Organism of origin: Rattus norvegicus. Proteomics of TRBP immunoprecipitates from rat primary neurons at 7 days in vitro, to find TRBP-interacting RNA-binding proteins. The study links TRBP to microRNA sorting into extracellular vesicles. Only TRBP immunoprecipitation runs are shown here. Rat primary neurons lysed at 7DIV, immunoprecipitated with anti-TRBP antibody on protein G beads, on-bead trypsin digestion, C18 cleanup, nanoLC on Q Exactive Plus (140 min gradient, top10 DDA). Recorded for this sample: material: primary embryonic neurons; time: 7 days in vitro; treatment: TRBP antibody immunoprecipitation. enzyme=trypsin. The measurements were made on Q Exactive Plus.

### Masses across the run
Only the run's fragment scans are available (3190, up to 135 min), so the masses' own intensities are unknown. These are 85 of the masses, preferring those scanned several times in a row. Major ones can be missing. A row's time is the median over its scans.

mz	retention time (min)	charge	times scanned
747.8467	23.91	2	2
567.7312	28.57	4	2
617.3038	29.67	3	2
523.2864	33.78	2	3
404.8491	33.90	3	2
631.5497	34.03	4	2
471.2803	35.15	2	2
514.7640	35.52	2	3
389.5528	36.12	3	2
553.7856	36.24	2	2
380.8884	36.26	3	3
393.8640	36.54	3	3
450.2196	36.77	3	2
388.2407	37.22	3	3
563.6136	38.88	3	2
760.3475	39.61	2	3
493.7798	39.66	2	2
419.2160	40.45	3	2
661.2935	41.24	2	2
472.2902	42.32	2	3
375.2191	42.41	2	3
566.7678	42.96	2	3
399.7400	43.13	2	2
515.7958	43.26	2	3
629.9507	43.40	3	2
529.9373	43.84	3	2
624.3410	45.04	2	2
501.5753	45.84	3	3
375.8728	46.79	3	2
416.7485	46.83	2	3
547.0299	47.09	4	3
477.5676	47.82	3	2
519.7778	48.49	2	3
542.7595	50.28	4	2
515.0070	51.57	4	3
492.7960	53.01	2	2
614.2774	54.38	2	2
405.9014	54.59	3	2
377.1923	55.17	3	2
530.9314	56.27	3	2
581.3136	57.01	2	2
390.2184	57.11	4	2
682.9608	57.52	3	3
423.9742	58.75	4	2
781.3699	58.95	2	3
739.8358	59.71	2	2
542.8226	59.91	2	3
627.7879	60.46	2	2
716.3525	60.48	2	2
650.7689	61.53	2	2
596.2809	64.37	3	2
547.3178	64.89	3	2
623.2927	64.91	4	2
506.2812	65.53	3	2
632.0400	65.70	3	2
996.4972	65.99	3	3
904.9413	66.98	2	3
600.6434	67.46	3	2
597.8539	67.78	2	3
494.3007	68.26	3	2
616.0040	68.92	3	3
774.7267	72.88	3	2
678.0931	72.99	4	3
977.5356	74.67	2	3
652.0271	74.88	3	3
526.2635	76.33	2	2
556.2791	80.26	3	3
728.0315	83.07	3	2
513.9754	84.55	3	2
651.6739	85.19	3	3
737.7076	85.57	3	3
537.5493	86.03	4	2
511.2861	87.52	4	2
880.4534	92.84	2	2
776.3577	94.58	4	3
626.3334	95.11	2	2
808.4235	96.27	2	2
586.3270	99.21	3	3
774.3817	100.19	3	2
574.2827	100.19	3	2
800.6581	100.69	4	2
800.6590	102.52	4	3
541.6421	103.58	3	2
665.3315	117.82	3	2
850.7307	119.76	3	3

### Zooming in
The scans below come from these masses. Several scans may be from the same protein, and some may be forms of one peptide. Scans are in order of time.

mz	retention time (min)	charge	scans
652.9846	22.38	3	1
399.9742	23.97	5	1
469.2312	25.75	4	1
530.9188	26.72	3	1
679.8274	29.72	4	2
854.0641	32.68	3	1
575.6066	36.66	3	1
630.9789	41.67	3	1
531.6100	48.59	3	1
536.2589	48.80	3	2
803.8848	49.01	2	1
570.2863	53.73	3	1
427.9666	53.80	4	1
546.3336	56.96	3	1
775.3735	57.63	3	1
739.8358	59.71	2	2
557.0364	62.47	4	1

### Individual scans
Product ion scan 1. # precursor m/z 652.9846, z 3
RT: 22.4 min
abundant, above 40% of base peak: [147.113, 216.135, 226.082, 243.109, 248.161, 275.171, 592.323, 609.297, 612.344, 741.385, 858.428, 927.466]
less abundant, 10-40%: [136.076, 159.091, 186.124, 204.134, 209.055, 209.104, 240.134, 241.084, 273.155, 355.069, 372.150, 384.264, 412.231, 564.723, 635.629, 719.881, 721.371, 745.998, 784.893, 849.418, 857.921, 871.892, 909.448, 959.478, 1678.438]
Peptide candidates:
* NQEEEKSGKWESLHAGK | high
Source protein: Thyroid hormone receptor-associated protein 3 (Thrap3, Q5M7V8)
Peaks accounted for:
y1 147.113
y2 204.134
y3 275.171
y4 412.231
y6 612.344
y7 741.385
y8 927.466
y15(2+) 857.921
b2 243.109
b3 372.150
y2-H2O 186.124
y8-H2O 909.448
y13-H2O(2+) 719.881
y14-NH3(2+) 784.893
y15-NH3(2+) 849.418
b2-NH3 226.082
internal-HA 209.104
internal-KS 216.135
internal-KSG 273.155
imm. W 159.091

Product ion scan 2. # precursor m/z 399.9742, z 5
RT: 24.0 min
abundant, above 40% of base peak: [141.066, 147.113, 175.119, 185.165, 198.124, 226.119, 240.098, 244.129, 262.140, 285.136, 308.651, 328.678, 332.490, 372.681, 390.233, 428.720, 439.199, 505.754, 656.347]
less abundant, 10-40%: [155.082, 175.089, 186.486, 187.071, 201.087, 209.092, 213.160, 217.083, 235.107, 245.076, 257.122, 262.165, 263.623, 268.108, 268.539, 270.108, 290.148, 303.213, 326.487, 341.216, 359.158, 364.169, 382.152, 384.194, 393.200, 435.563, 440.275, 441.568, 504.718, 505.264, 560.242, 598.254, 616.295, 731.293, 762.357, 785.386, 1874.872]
Peptide candidates:
* MADFHKEEMDEQDKDK | fairly high
Source protein: Thyroid hormone receptor-associated protein 3 (Thrap3, Q5M7V8)
Peaks accounted for:
y1 147.113
y2 262.140
y3 390.233
y4 505.264
y6 762.357
y7(2+) 439.199
y8(2+) 504.718
b9(2+) 560.242
y2-H2O 244.129
y5-NH3 616.295
y5-NH3(2+) 308.651
y6-H2O(2+) 372.681
a2 175.089
internal-DKD 359.158

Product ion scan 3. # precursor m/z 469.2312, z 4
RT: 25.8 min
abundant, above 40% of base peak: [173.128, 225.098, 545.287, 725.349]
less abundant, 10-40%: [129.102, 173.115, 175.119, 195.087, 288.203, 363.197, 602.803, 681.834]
Peptide candidates:
* SLSHSASDVNRDEISTR | fairly high
Source protein: Zinc finger protein 37 (Zfp37, O88553)
Peaks accounted for:
y1 175.119
y3 363.197
y9(2+) 545.287
y10(2+) 602.803
y12(2+) 681.834
y13(2+) 725.349
a2 173.128
internal-SH 225.098

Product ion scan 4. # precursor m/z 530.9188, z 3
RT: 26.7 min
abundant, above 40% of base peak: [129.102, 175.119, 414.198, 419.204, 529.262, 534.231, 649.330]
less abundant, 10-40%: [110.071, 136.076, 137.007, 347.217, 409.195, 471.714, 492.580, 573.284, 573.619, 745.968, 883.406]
Peptide candidates:
* DFRDHRDPVYDR | fairly high
Source protein: Nuclear receptor coactivator 5 (Ncoa5, A0A8I6AHM9)
Peaks accounted for:
y1 175.119
y5 649.330
y8(2+) 529.262
y11(3+) 492.580
b3 419.204
b4 534.231
b6(2+) 414.198
b7(2+) 471.714
internal-RDH 409.195
imm. H 110.071
imm. Y 136.076

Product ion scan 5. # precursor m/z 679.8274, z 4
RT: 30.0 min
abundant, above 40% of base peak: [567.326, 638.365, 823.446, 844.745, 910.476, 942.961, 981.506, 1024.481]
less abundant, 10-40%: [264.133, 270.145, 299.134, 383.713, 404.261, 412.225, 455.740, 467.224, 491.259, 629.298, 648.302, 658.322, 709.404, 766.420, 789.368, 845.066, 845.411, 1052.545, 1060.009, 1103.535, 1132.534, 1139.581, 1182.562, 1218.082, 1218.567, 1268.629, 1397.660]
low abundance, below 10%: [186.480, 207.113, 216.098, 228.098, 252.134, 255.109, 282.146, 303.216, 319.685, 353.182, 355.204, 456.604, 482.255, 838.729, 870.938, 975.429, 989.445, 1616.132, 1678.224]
Peptide candidates:
* SPPATGSAYGSSQKEESAASGGAAYTKR | high
Source protein: Thyroid hormone receptor-associated protein 3 (Thrap3, Q5M7V8)
Peaks accounted for:
y2 303.216
y3 404.261
y4 567.326
y5 638.365
y5(2+) 319.685
y6 709.404
y6(2+) 355.204
y7 766.420
y7(2+) 383.713
y8 823.446
y8(2+) 412.225
y9 910.476
y9(2+) 455.740
y10 981.506
y10(2+) 491.259
y11 1052.545
y12 1139.581
y13 1268.629
y14 1397.660
y17(2+) 870.938
y19(2+) 942.961
y20(2+) 1024.481
y21(2+) 1060.009
y22(2+) 1103.535
y24(2+) 1182.562
y25(2+) 1218.082
y26(3+) 844.745
b3 282.146
b4 353.182
b16(2+) 789.368
y10-H2O(2+) 482.255
b3-H2O 264.133
internal-SQ 216.098
internal-PAT-H2O 252.134
internal-PAT 270.145

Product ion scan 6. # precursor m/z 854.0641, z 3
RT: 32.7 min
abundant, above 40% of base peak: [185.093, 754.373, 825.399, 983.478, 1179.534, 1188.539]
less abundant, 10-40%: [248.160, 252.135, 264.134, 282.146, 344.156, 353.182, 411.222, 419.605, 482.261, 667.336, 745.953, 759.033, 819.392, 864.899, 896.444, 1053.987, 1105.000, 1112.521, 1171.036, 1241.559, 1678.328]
Compared with scan 5, the neutral mass is about 156.11 Da lighter. Shared peaks include scan 5's b3 and b4. Shifted by that mass: scan 5's y4 to 411.222 (y3 here), y5 to 482.261 (y4 here), y8 to 667.336 (y7 here), y9 to 754.373 (y8 here), y10 to 825.399 (y9 here).
Peptide candidates:
* SPPATGSAYGSSQKEESAASGGAAYTK | high
Source protein: Thyroid hormone receptor-associated protein 3 (Thrap3, Q5M7V8)
Peaks accounted for:
y2 248.160
y3 411.222
y4 482.261
y7 667.336
y8 754.373
y9 825.399
y10 896.444
y11 983.478
y12 1112.521
y13 1241.559
y18(2+) 864.899
y22(2+) 1053.987
y25(2+) 1188.539
b2 185.093
b3 282.146
b4 353.182
y25-H2O(2+) 1179.534
b3-H2O 264.134

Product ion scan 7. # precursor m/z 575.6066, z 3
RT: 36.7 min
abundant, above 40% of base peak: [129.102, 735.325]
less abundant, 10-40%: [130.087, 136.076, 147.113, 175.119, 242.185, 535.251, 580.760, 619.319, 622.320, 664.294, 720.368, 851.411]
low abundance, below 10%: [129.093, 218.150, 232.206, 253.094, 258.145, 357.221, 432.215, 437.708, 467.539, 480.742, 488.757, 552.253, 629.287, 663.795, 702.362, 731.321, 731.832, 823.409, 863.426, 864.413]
Peptide candidates:
* ISRFDTMHDGPSYAK | high
Source protein: Neurabin-1 (Ppp1r9a, O35867)
Peaks accounted for:
y1 147.113
y2 218.150
y6 622.320
y8(2+) 437.708
b3 357.221
b5 619.319
b6 720.368
b7 851.411
b9(2+) 552.253
b10(2+) 580.760
b11(2+) 629.287
y1-H2O 129.102
y1-NH3 130.087
b6-H2O 702.362
b12-H2O(2+) 663.795
b12-NH3(2+) 664.294
a7 823.409
internal-HD 253.094
imm. Y 136.076

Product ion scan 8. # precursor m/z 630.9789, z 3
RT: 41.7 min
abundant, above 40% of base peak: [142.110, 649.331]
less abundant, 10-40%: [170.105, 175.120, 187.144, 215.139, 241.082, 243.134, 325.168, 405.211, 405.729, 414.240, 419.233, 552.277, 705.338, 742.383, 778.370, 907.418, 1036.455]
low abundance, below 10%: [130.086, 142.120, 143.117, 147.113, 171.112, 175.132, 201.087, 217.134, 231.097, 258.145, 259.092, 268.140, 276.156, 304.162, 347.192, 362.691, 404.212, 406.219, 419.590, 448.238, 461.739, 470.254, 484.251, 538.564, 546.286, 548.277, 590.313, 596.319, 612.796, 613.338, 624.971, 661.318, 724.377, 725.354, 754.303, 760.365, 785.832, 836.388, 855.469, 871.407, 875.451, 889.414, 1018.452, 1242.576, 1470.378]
Peptide candidates:
* QRKAEELEEEPFTER | high
Source protein: Thyroid hormone receptor-associated protein 3 (Thrap3, Q5M7V8)
Peaks accounted for:
y1 175.120
y2 304.162
y3 405.211
y4 552.277
y5 649.331
y5(2+) 325.168
y6 778.370
y7 907.418
y8 1036.455
b5 613.338
b6 742.383
b7 855.469
b10 1242.576
y6-H2O 760.365
y7-H2O 889.414
y8-H2O 1018.452
b2-NH3 268.140
b5-NH3 596.319
b6-H2O 724.377
b6-NH3 725.354
b6-H2O(2+) 362.691
b7-H2O(2+) 419.233
b8-NH3(2+) 484.251
b9-H2O(2+) 548.277
b10-H2O(2+) 612.796
b11-H2O(2+) 661.318
precursor-H2O(3+) 624.971
internal-AE 201.087
internal-EL-CO 215.139
internal-TE 231.097
internal-EE-H2O 241.082
internal-EL 243.134
internal-EE 259.092

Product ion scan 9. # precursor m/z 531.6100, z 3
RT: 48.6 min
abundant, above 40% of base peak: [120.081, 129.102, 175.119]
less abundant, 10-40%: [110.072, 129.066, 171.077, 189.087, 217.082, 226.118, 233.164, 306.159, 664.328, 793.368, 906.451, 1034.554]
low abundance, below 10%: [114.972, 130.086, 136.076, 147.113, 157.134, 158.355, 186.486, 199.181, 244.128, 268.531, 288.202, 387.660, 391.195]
Peptide candidates:
* TDGSVVKLESSVSER | high
Source protein: Neurabin-1 (Ppp1r9a, O35867)
Peaks accounted for:
y1 175.119
y3 391.195
y6 664.328
y7 793.368
y8 906.451
y9 1034.554
b2 217.082
a2 189.087
internal-GSV-H2O 226.118
internal-GSV 244.128

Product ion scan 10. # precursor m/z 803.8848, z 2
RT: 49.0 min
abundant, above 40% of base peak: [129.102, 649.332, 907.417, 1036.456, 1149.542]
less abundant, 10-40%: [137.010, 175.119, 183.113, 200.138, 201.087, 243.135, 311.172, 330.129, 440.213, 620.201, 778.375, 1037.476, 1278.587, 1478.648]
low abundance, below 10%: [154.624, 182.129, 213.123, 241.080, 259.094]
Relative to scan 8, this peptide measures about 284.16 Da lighter. Recurring here: that scan's y1, y5, y6, y7 and y8.
Peptide candidates:
* KAEELEEEPFTER | high
Source protein: Thyroid hormone receptor-associated protein 3 (Thrap3, Q5M7V8)
Peaks accounted for:
y1 175.119
y5 649.332
y6 778.375
y7 907.417
y8 1036.456
y9 1149.542
y10 1278.587
y12 1478.648
b2 200.138
b2-H2O 182.129
b2-NH3 183.113
b3-H2O 311.172
b4-H2O 440.213
b9-H2O 1037.476
internal-AE 201.087
internal-EE-H2O 241.080
internal-EL 243.135
internal-EE 259.094
internal-AEE 330.129

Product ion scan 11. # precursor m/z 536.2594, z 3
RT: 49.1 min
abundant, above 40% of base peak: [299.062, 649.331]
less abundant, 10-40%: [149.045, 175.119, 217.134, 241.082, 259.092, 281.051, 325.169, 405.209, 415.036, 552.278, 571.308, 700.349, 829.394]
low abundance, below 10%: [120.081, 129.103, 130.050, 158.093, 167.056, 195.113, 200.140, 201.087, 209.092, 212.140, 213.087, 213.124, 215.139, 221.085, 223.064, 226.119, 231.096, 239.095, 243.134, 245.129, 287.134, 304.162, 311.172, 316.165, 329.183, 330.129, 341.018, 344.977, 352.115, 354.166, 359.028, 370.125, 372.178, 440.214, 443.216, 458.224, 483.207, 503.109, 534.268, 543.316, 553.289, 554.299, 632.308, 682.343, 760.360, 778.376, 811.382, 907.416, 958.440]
The same neutral mass as scan 10, in a different charge state and at about the same time. Shared peaks include scan 10's b2, y1, y5, y6 and y7.
Peptide candidates:
* KAEELEEEPFTER | high
Source protein: Thyroid hormone receptor-associated protein 3 (Thrap3, Q5M7V8)
Peaks accounted for:
y1 175.119
y2 304.162
y3 405.209
y4 552.278
y5 649.331
y5(2+) 325.169
y6 778.376
y7 907.416
b2 200.140
b3 329.183
b4 458.224
b5 571.308
b6 700.349
b7 829.394
b8 958.440
y1-NH3 158.093
y2-NH3 287.134
y4-H2O 534.268
y5-NH3 632.308
y5-H2O(2+) 316.165
y6-H2O 760.360
b3-H2O 311.172
b4-H2O 440.214
b6-H2O 682.343
b7-H2O 811.382
a5 543.316
internal-AE 201.087
internal-TE-H2O 213.087
internal-EL-CO 215.139
internal-PF-CO 217.134
internal-TE 231.096
internal-EE-H2O 241.082
internal-EL 243.134
internal-PF 245.129
internal-EE 259.092
internal-AEE 330.129
internal-EEL-H2O 354.166
internal-EEL 372.178
internal-AEEL 443.216
imm. F 120.081

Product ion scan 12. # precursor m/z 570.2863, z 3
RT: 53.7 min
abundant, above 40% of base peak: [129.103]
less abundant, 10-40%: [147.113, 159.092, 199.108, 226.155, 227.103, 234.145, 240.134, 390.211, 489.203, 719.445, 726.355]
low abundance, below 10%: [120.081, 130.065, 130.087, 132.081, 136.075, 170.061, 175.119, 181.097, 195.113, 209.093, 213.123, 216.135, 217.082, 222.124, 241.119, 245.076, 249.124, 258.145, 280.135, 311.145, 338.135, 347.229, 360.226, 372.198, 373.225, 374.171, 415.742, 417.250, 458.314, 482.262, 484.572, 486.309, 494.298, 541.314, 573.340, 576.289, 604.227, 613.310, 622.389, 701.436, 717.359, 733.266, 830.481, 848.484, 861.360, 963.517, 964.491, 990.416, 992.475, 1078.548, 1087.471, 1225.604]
Peptide candidates:
* KEPEFDDEPKFISK | high
Source protein: Thyroid hormone receptor-associated protein 3 (Thrap3, Q5M7V8)
Peaks accounted for:
y1 147.113
y2 234.145
y3 347.229
y4 494.298
y5 622.389
y6 719.445
y6(2+) 360.226
y7 848.484
y8 963.517
y8(2+) 482.262
y9 1078.548
y10 1225.604
y10(2+) 613.310
y12(2+) 726.355
y12(3+) 484.572
b2 258.145
b7 861.360
b8 990.416
b9 1087.471
y1-H2O 129.103
y1-NH3 130.087
y2-H2O 216.135
y6-H2O 701.436
y7-H2O 830.481
y7-H2O(2+) 415.742
y12-H2O(2+) 717.359
b2-H2O 240.134
b2-NH3 241.119
internal-PKF 373.225
internal-PEF 374.171
internal-PKFI 486.309
internal-PKFIS 573.340
internal-PEFDD 604.227
internal-PEFDDE 733.266
imm. F 120.081

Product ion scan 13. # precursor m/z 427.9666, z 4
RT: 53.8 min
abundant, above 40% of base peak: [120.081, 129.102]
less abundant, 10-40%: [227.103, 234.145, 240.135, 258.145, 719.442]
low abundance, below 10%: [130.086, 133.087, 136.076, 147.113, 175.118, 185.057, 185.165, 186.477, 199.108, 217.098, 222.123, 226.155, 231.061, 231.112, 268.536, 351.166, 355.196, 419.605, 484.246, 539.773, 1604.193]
Same neutral mass as scan 12, in a different charge state and at about the same time. Shared peaks include scan 12's b2, y1, y2 and y6.
Peptide candidates:
* KEPEFDDEPKFISK | high
Source protein: Thyroid hormone receptor-associated protein 3 (Thrap3, Q5M7V8)
Peaks accounted for:
y1 147.113
y2 234.145
y6 719.442
y9(2+) 539.773
b2 258.145
b3 355.196
b4 484.246
y1-H2O 129.102
y1-NH3 130.086
b2-H2O 240.135
internal-EP-CO 199.108
internal-PK 226.155
internal-EP 227.103
internal-DD 231.061
imm. F 120.081

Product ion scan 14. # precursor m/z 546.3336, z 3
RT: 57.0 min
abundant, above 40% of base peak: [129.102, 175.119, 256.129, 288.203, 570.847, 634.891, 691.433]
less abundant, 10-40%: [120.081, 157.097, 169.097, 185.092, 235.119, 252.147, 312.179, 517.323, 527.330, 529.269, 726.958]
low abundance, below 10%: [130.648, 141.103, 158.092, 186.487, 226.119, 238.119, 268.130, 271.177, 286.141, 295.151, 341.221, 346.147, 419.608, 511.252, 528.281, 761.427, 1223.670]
Peptide candidates:
* SPALKSPLQSVVVRR | fairly high
Source protein: Thyroid hormone receptor-associated protein 3 (Thrap3, Q5M7V8)
Peaks accounted for:
y1 175.119
y9(2+) 527.330
y10(2+) 570.847
y11(2+) 634.891
y12(2+) 691.433
y13(2+) 726.958
y14(3+) 517.323
b2 185.092
b3 256.129
y1-NH3 158.092
b3-H2O 238.119
a2 157.097
internal-PA-CO 141.103
internal-PA 169.097

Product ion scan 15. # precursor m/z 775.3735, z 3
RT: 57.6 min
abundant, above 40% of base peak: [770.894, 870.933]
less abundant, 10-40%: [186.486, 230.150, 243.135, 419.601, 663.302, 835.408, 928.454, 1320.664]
Peptide candidates:
* EPLEDAEANVVGSEAEQPQRR | low
Source protein: Neurabin-1 (Ppp1r9a, O35867), if the peptide is right
Peaks accounted for:
y14(2+) 770.894
y15(2+) 835.408
y16(2+) 870.933
y17(2+) 928.454
internal-LE 243.135

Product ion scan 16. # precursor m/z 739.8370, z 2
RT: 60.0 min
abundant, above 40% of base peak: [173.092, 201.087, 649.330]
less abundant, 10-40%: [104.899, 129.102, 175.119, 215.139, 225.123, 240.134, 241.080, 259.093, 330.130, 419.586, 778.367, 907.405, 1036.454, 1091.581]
Relative to scan 10, the neutral mass is about 128.10 Da lighter. Shared peaks include that scan's y1, y5, y6, y7 and y8.
Peptide candidates:
* AEELEEEPFTER | high
Source protein: Thyroid hormone receptor-associated protein 3 (Thrap3, Q5M7V8)
Peaks accounted for:
y1 175.119
y5 649.330
y6 778.367
y7 907.405
y8 1036.454
b2 201.087
b3 330.130
a2 173.092
internal-EE-H2O 241.080
internal-EE 259.093

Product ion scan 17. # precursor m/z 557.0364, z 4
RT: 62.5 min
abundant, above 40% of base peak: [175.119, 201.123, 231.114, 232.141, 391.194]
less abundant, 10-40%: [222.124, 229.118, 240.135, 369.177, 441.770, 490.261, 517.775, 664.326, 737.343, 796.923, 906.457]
Compared with scan 9, this peptide measures about 632.31 Da heavier. Recurring here: scan 9's y1, y3, y6 and y8.
Peptide candidates:
* EFVEKTDGSVVKLESSVSER | fairly high
Source protein: Neurabin-1 (Ppp1r9a, O35867)
Peaks accounted for:
y1 175.119
y3 391.194
y4 490.261
y6 664.326
y8 906.457
y9(2+) 517.775
y15(2+) 796.923
internal-VE-CO 201.123
internal-VE 229.118

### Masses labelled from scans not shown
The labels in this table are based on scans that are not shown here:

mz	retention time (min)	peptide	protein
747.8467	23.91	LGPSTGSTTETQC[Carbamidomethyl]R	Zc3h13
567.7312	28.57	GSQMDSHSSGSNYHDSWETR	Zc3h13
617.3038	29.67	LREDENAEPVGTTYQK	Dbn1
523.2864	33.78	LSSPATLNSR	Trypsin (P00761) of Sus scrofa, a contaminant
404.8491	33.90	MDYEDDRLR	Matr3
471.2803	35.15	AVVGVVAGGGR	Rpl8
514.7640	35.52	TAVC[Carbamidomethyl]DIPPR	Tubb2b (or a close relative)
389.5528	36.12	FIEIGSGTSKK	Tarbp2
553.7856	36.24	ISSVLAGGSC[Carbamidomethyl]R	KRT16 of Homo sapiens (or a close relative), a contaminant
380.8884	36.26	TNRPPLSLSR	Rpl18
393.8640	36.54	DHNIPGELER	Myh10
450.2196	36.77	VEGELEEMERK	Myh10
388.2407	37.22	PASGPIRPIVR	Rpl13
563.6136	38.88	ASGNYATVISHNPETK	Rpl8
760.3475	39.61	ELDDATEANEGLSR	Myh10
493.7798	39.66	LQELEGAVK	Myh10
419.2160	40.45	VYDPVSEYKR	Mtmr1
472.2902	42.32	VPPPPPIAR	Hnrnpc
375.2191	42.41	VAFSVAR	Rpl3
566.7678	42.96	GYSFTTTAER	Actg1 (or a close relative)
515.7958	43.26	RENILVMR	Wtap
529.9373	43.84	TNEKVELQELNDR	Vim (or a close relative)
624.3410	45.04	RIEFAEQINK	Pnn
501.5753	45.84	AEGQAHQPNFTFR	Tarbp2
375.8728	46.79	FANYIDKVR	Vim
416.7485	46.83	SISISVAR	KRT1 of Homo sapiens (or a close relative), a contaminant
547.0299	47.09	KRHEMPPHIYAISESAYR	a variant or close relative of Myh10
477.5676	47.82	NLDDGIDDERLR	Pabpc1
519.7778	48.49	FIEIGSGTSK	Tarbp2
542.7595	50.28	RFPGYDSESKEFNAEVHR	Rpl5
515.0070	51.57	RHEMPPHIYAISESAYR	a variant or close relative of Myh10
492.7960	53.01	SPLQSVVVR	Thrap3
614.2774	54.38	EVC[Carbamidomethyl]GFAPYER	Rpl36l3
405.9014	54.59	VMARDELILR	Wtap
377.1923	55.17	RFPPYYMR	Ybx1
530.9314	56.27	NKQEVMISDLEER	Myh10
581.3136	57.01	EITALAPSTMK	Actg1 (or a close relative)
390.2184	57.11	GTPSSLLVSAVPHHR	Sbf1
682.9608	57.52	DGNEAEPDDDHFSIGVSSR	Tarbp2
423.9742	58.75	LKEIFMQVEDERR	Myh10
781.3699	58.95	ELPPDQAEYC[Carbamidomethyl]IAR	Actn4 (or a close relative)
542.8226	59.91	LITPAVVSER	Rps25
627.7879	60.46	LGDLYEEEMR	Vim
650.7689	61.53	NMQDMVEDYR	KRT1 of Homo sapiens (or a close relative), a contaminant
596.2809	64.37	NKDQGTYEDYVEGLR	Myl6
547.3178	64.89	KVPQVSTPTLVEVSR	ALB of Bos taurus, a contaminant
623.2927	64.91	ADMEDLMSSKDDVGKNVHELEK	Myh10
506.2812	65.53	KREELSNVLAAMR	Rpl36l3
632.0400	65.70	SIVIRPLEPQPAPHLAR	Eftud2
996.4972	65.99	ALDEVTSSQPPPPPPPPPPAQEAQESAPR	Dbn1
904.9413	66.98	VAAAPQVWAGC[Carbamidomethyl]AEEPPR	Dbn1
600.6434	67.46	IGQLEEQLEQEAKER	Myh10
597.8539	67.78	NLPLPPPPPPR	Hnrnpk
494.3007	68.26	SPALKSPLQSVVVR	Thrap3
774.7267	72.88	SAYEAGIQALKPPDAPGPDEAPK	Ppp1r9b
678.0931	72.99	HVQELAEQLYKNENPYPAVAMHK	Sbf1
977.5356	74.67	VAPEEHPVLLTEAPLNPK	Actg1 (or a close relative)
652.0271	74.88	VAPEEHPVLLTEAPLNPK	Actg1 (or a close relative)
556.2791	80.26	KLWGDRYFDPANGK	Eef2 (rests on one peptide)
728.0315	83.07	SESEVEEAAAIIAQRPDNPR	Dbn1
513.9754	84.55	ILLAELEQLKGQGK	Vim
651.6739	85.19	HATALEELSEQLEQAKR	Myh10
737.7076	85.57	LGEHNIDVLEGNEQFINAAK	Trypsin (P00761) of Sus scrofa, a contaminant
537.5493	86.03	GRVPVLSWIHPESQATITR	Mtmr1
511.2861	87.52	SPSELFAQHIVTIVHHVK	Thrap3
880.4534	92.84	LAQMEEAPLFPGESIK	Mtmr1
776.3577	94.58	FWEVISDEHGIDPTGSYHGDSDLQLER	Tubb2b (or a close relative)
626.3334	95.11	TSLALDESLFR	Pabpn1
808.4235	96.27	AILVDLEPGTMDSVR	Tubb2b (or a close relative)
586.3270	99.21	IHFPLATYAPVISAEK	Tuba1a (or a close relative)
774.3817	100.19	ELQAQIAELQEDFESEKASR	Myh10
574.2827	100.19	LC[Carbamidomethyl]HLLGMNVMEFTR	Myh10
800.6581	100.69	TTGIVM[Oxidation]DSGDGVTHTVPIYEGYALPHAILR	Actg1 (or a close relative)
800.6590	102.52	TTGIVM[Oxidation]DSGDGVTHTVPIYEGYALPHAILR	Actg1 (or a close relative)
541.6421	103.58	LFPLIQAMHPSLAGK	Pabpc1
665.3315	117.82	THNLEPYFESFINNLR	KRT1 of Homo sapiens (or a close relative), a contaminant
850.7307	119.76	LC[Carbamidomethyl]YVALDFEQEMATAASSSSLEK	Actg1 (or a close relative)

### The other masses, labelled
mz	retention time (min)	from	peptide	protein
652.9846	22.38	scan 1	NQEEEKSGKWESLHAGK	Thrap3
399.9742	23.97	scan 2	MADFHKEEMDEQDKDK	Thrap3
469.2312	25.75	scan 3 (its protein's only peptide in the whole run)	SLSHSASDVNRDEISTR	Zfp37 (rests on one peptide)
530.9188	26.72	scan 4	DFRDHRDPVYDR	Ncoa5
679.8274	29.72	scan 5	SPPATGSAYGSSQKEESAASGGAAYTKR	Thrap3
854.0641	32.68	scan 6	SPPATGSAYGSSQKEESAASGGAAYTK	Thrap3
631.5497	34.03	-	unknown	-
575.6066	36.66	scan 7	ISRFDTMHDGPSYAK	Ppp1r9a
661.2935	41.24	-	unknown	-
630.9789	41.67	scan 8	QRKAEELEEEPFTER	Thrap3
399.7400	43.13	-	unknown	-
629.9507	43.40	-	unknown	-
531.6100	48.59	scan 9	TDGSVVKLESSVSER	Ppp1r9a
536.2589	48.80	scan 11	KAEELEEEPFTER	Thrap3
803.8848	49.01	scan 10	KAEELEEEPFTER	Thrap3
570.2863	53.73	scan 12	KEPEFDDEPKFISK	Thrap3
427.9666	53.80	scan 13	KEPEFDDEPKFISK	Thrap3
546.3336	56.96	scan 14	SPALKSPLQSVVVRR	Thrap3
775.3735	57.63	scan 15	EPLEDAEANVVGSEAEQPQRR (uncertain)	Ppp1r9a, if the peptide is right
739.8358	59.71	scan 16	AEELEEEPFTER	Thrap3
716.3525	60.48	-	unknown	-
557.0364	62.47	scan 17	EFVEKTDGSVVKLESSVSER	Ppp1r9a
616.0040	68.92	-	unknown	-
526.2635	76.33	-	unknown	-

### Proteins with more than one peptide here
- Scans 1, 2, 5, 6, 8, 10, 11, 12, 13, 14 and 16: 9 peptides of Thyroid hormone receptor-associated protein 3 (Thrap3, Q5M7V8). These scans cover residues 248-262, 320-347, 419-434, 439-452, 460-476 and 479-493 of its 951 residues.
- Scans 7, 9 and 17: 3 peptides of Neurabin-1 (Ppp1r9a, O35867). These scans cover residues 104-138 of its 1095 residues. Scan 15 may belong here too.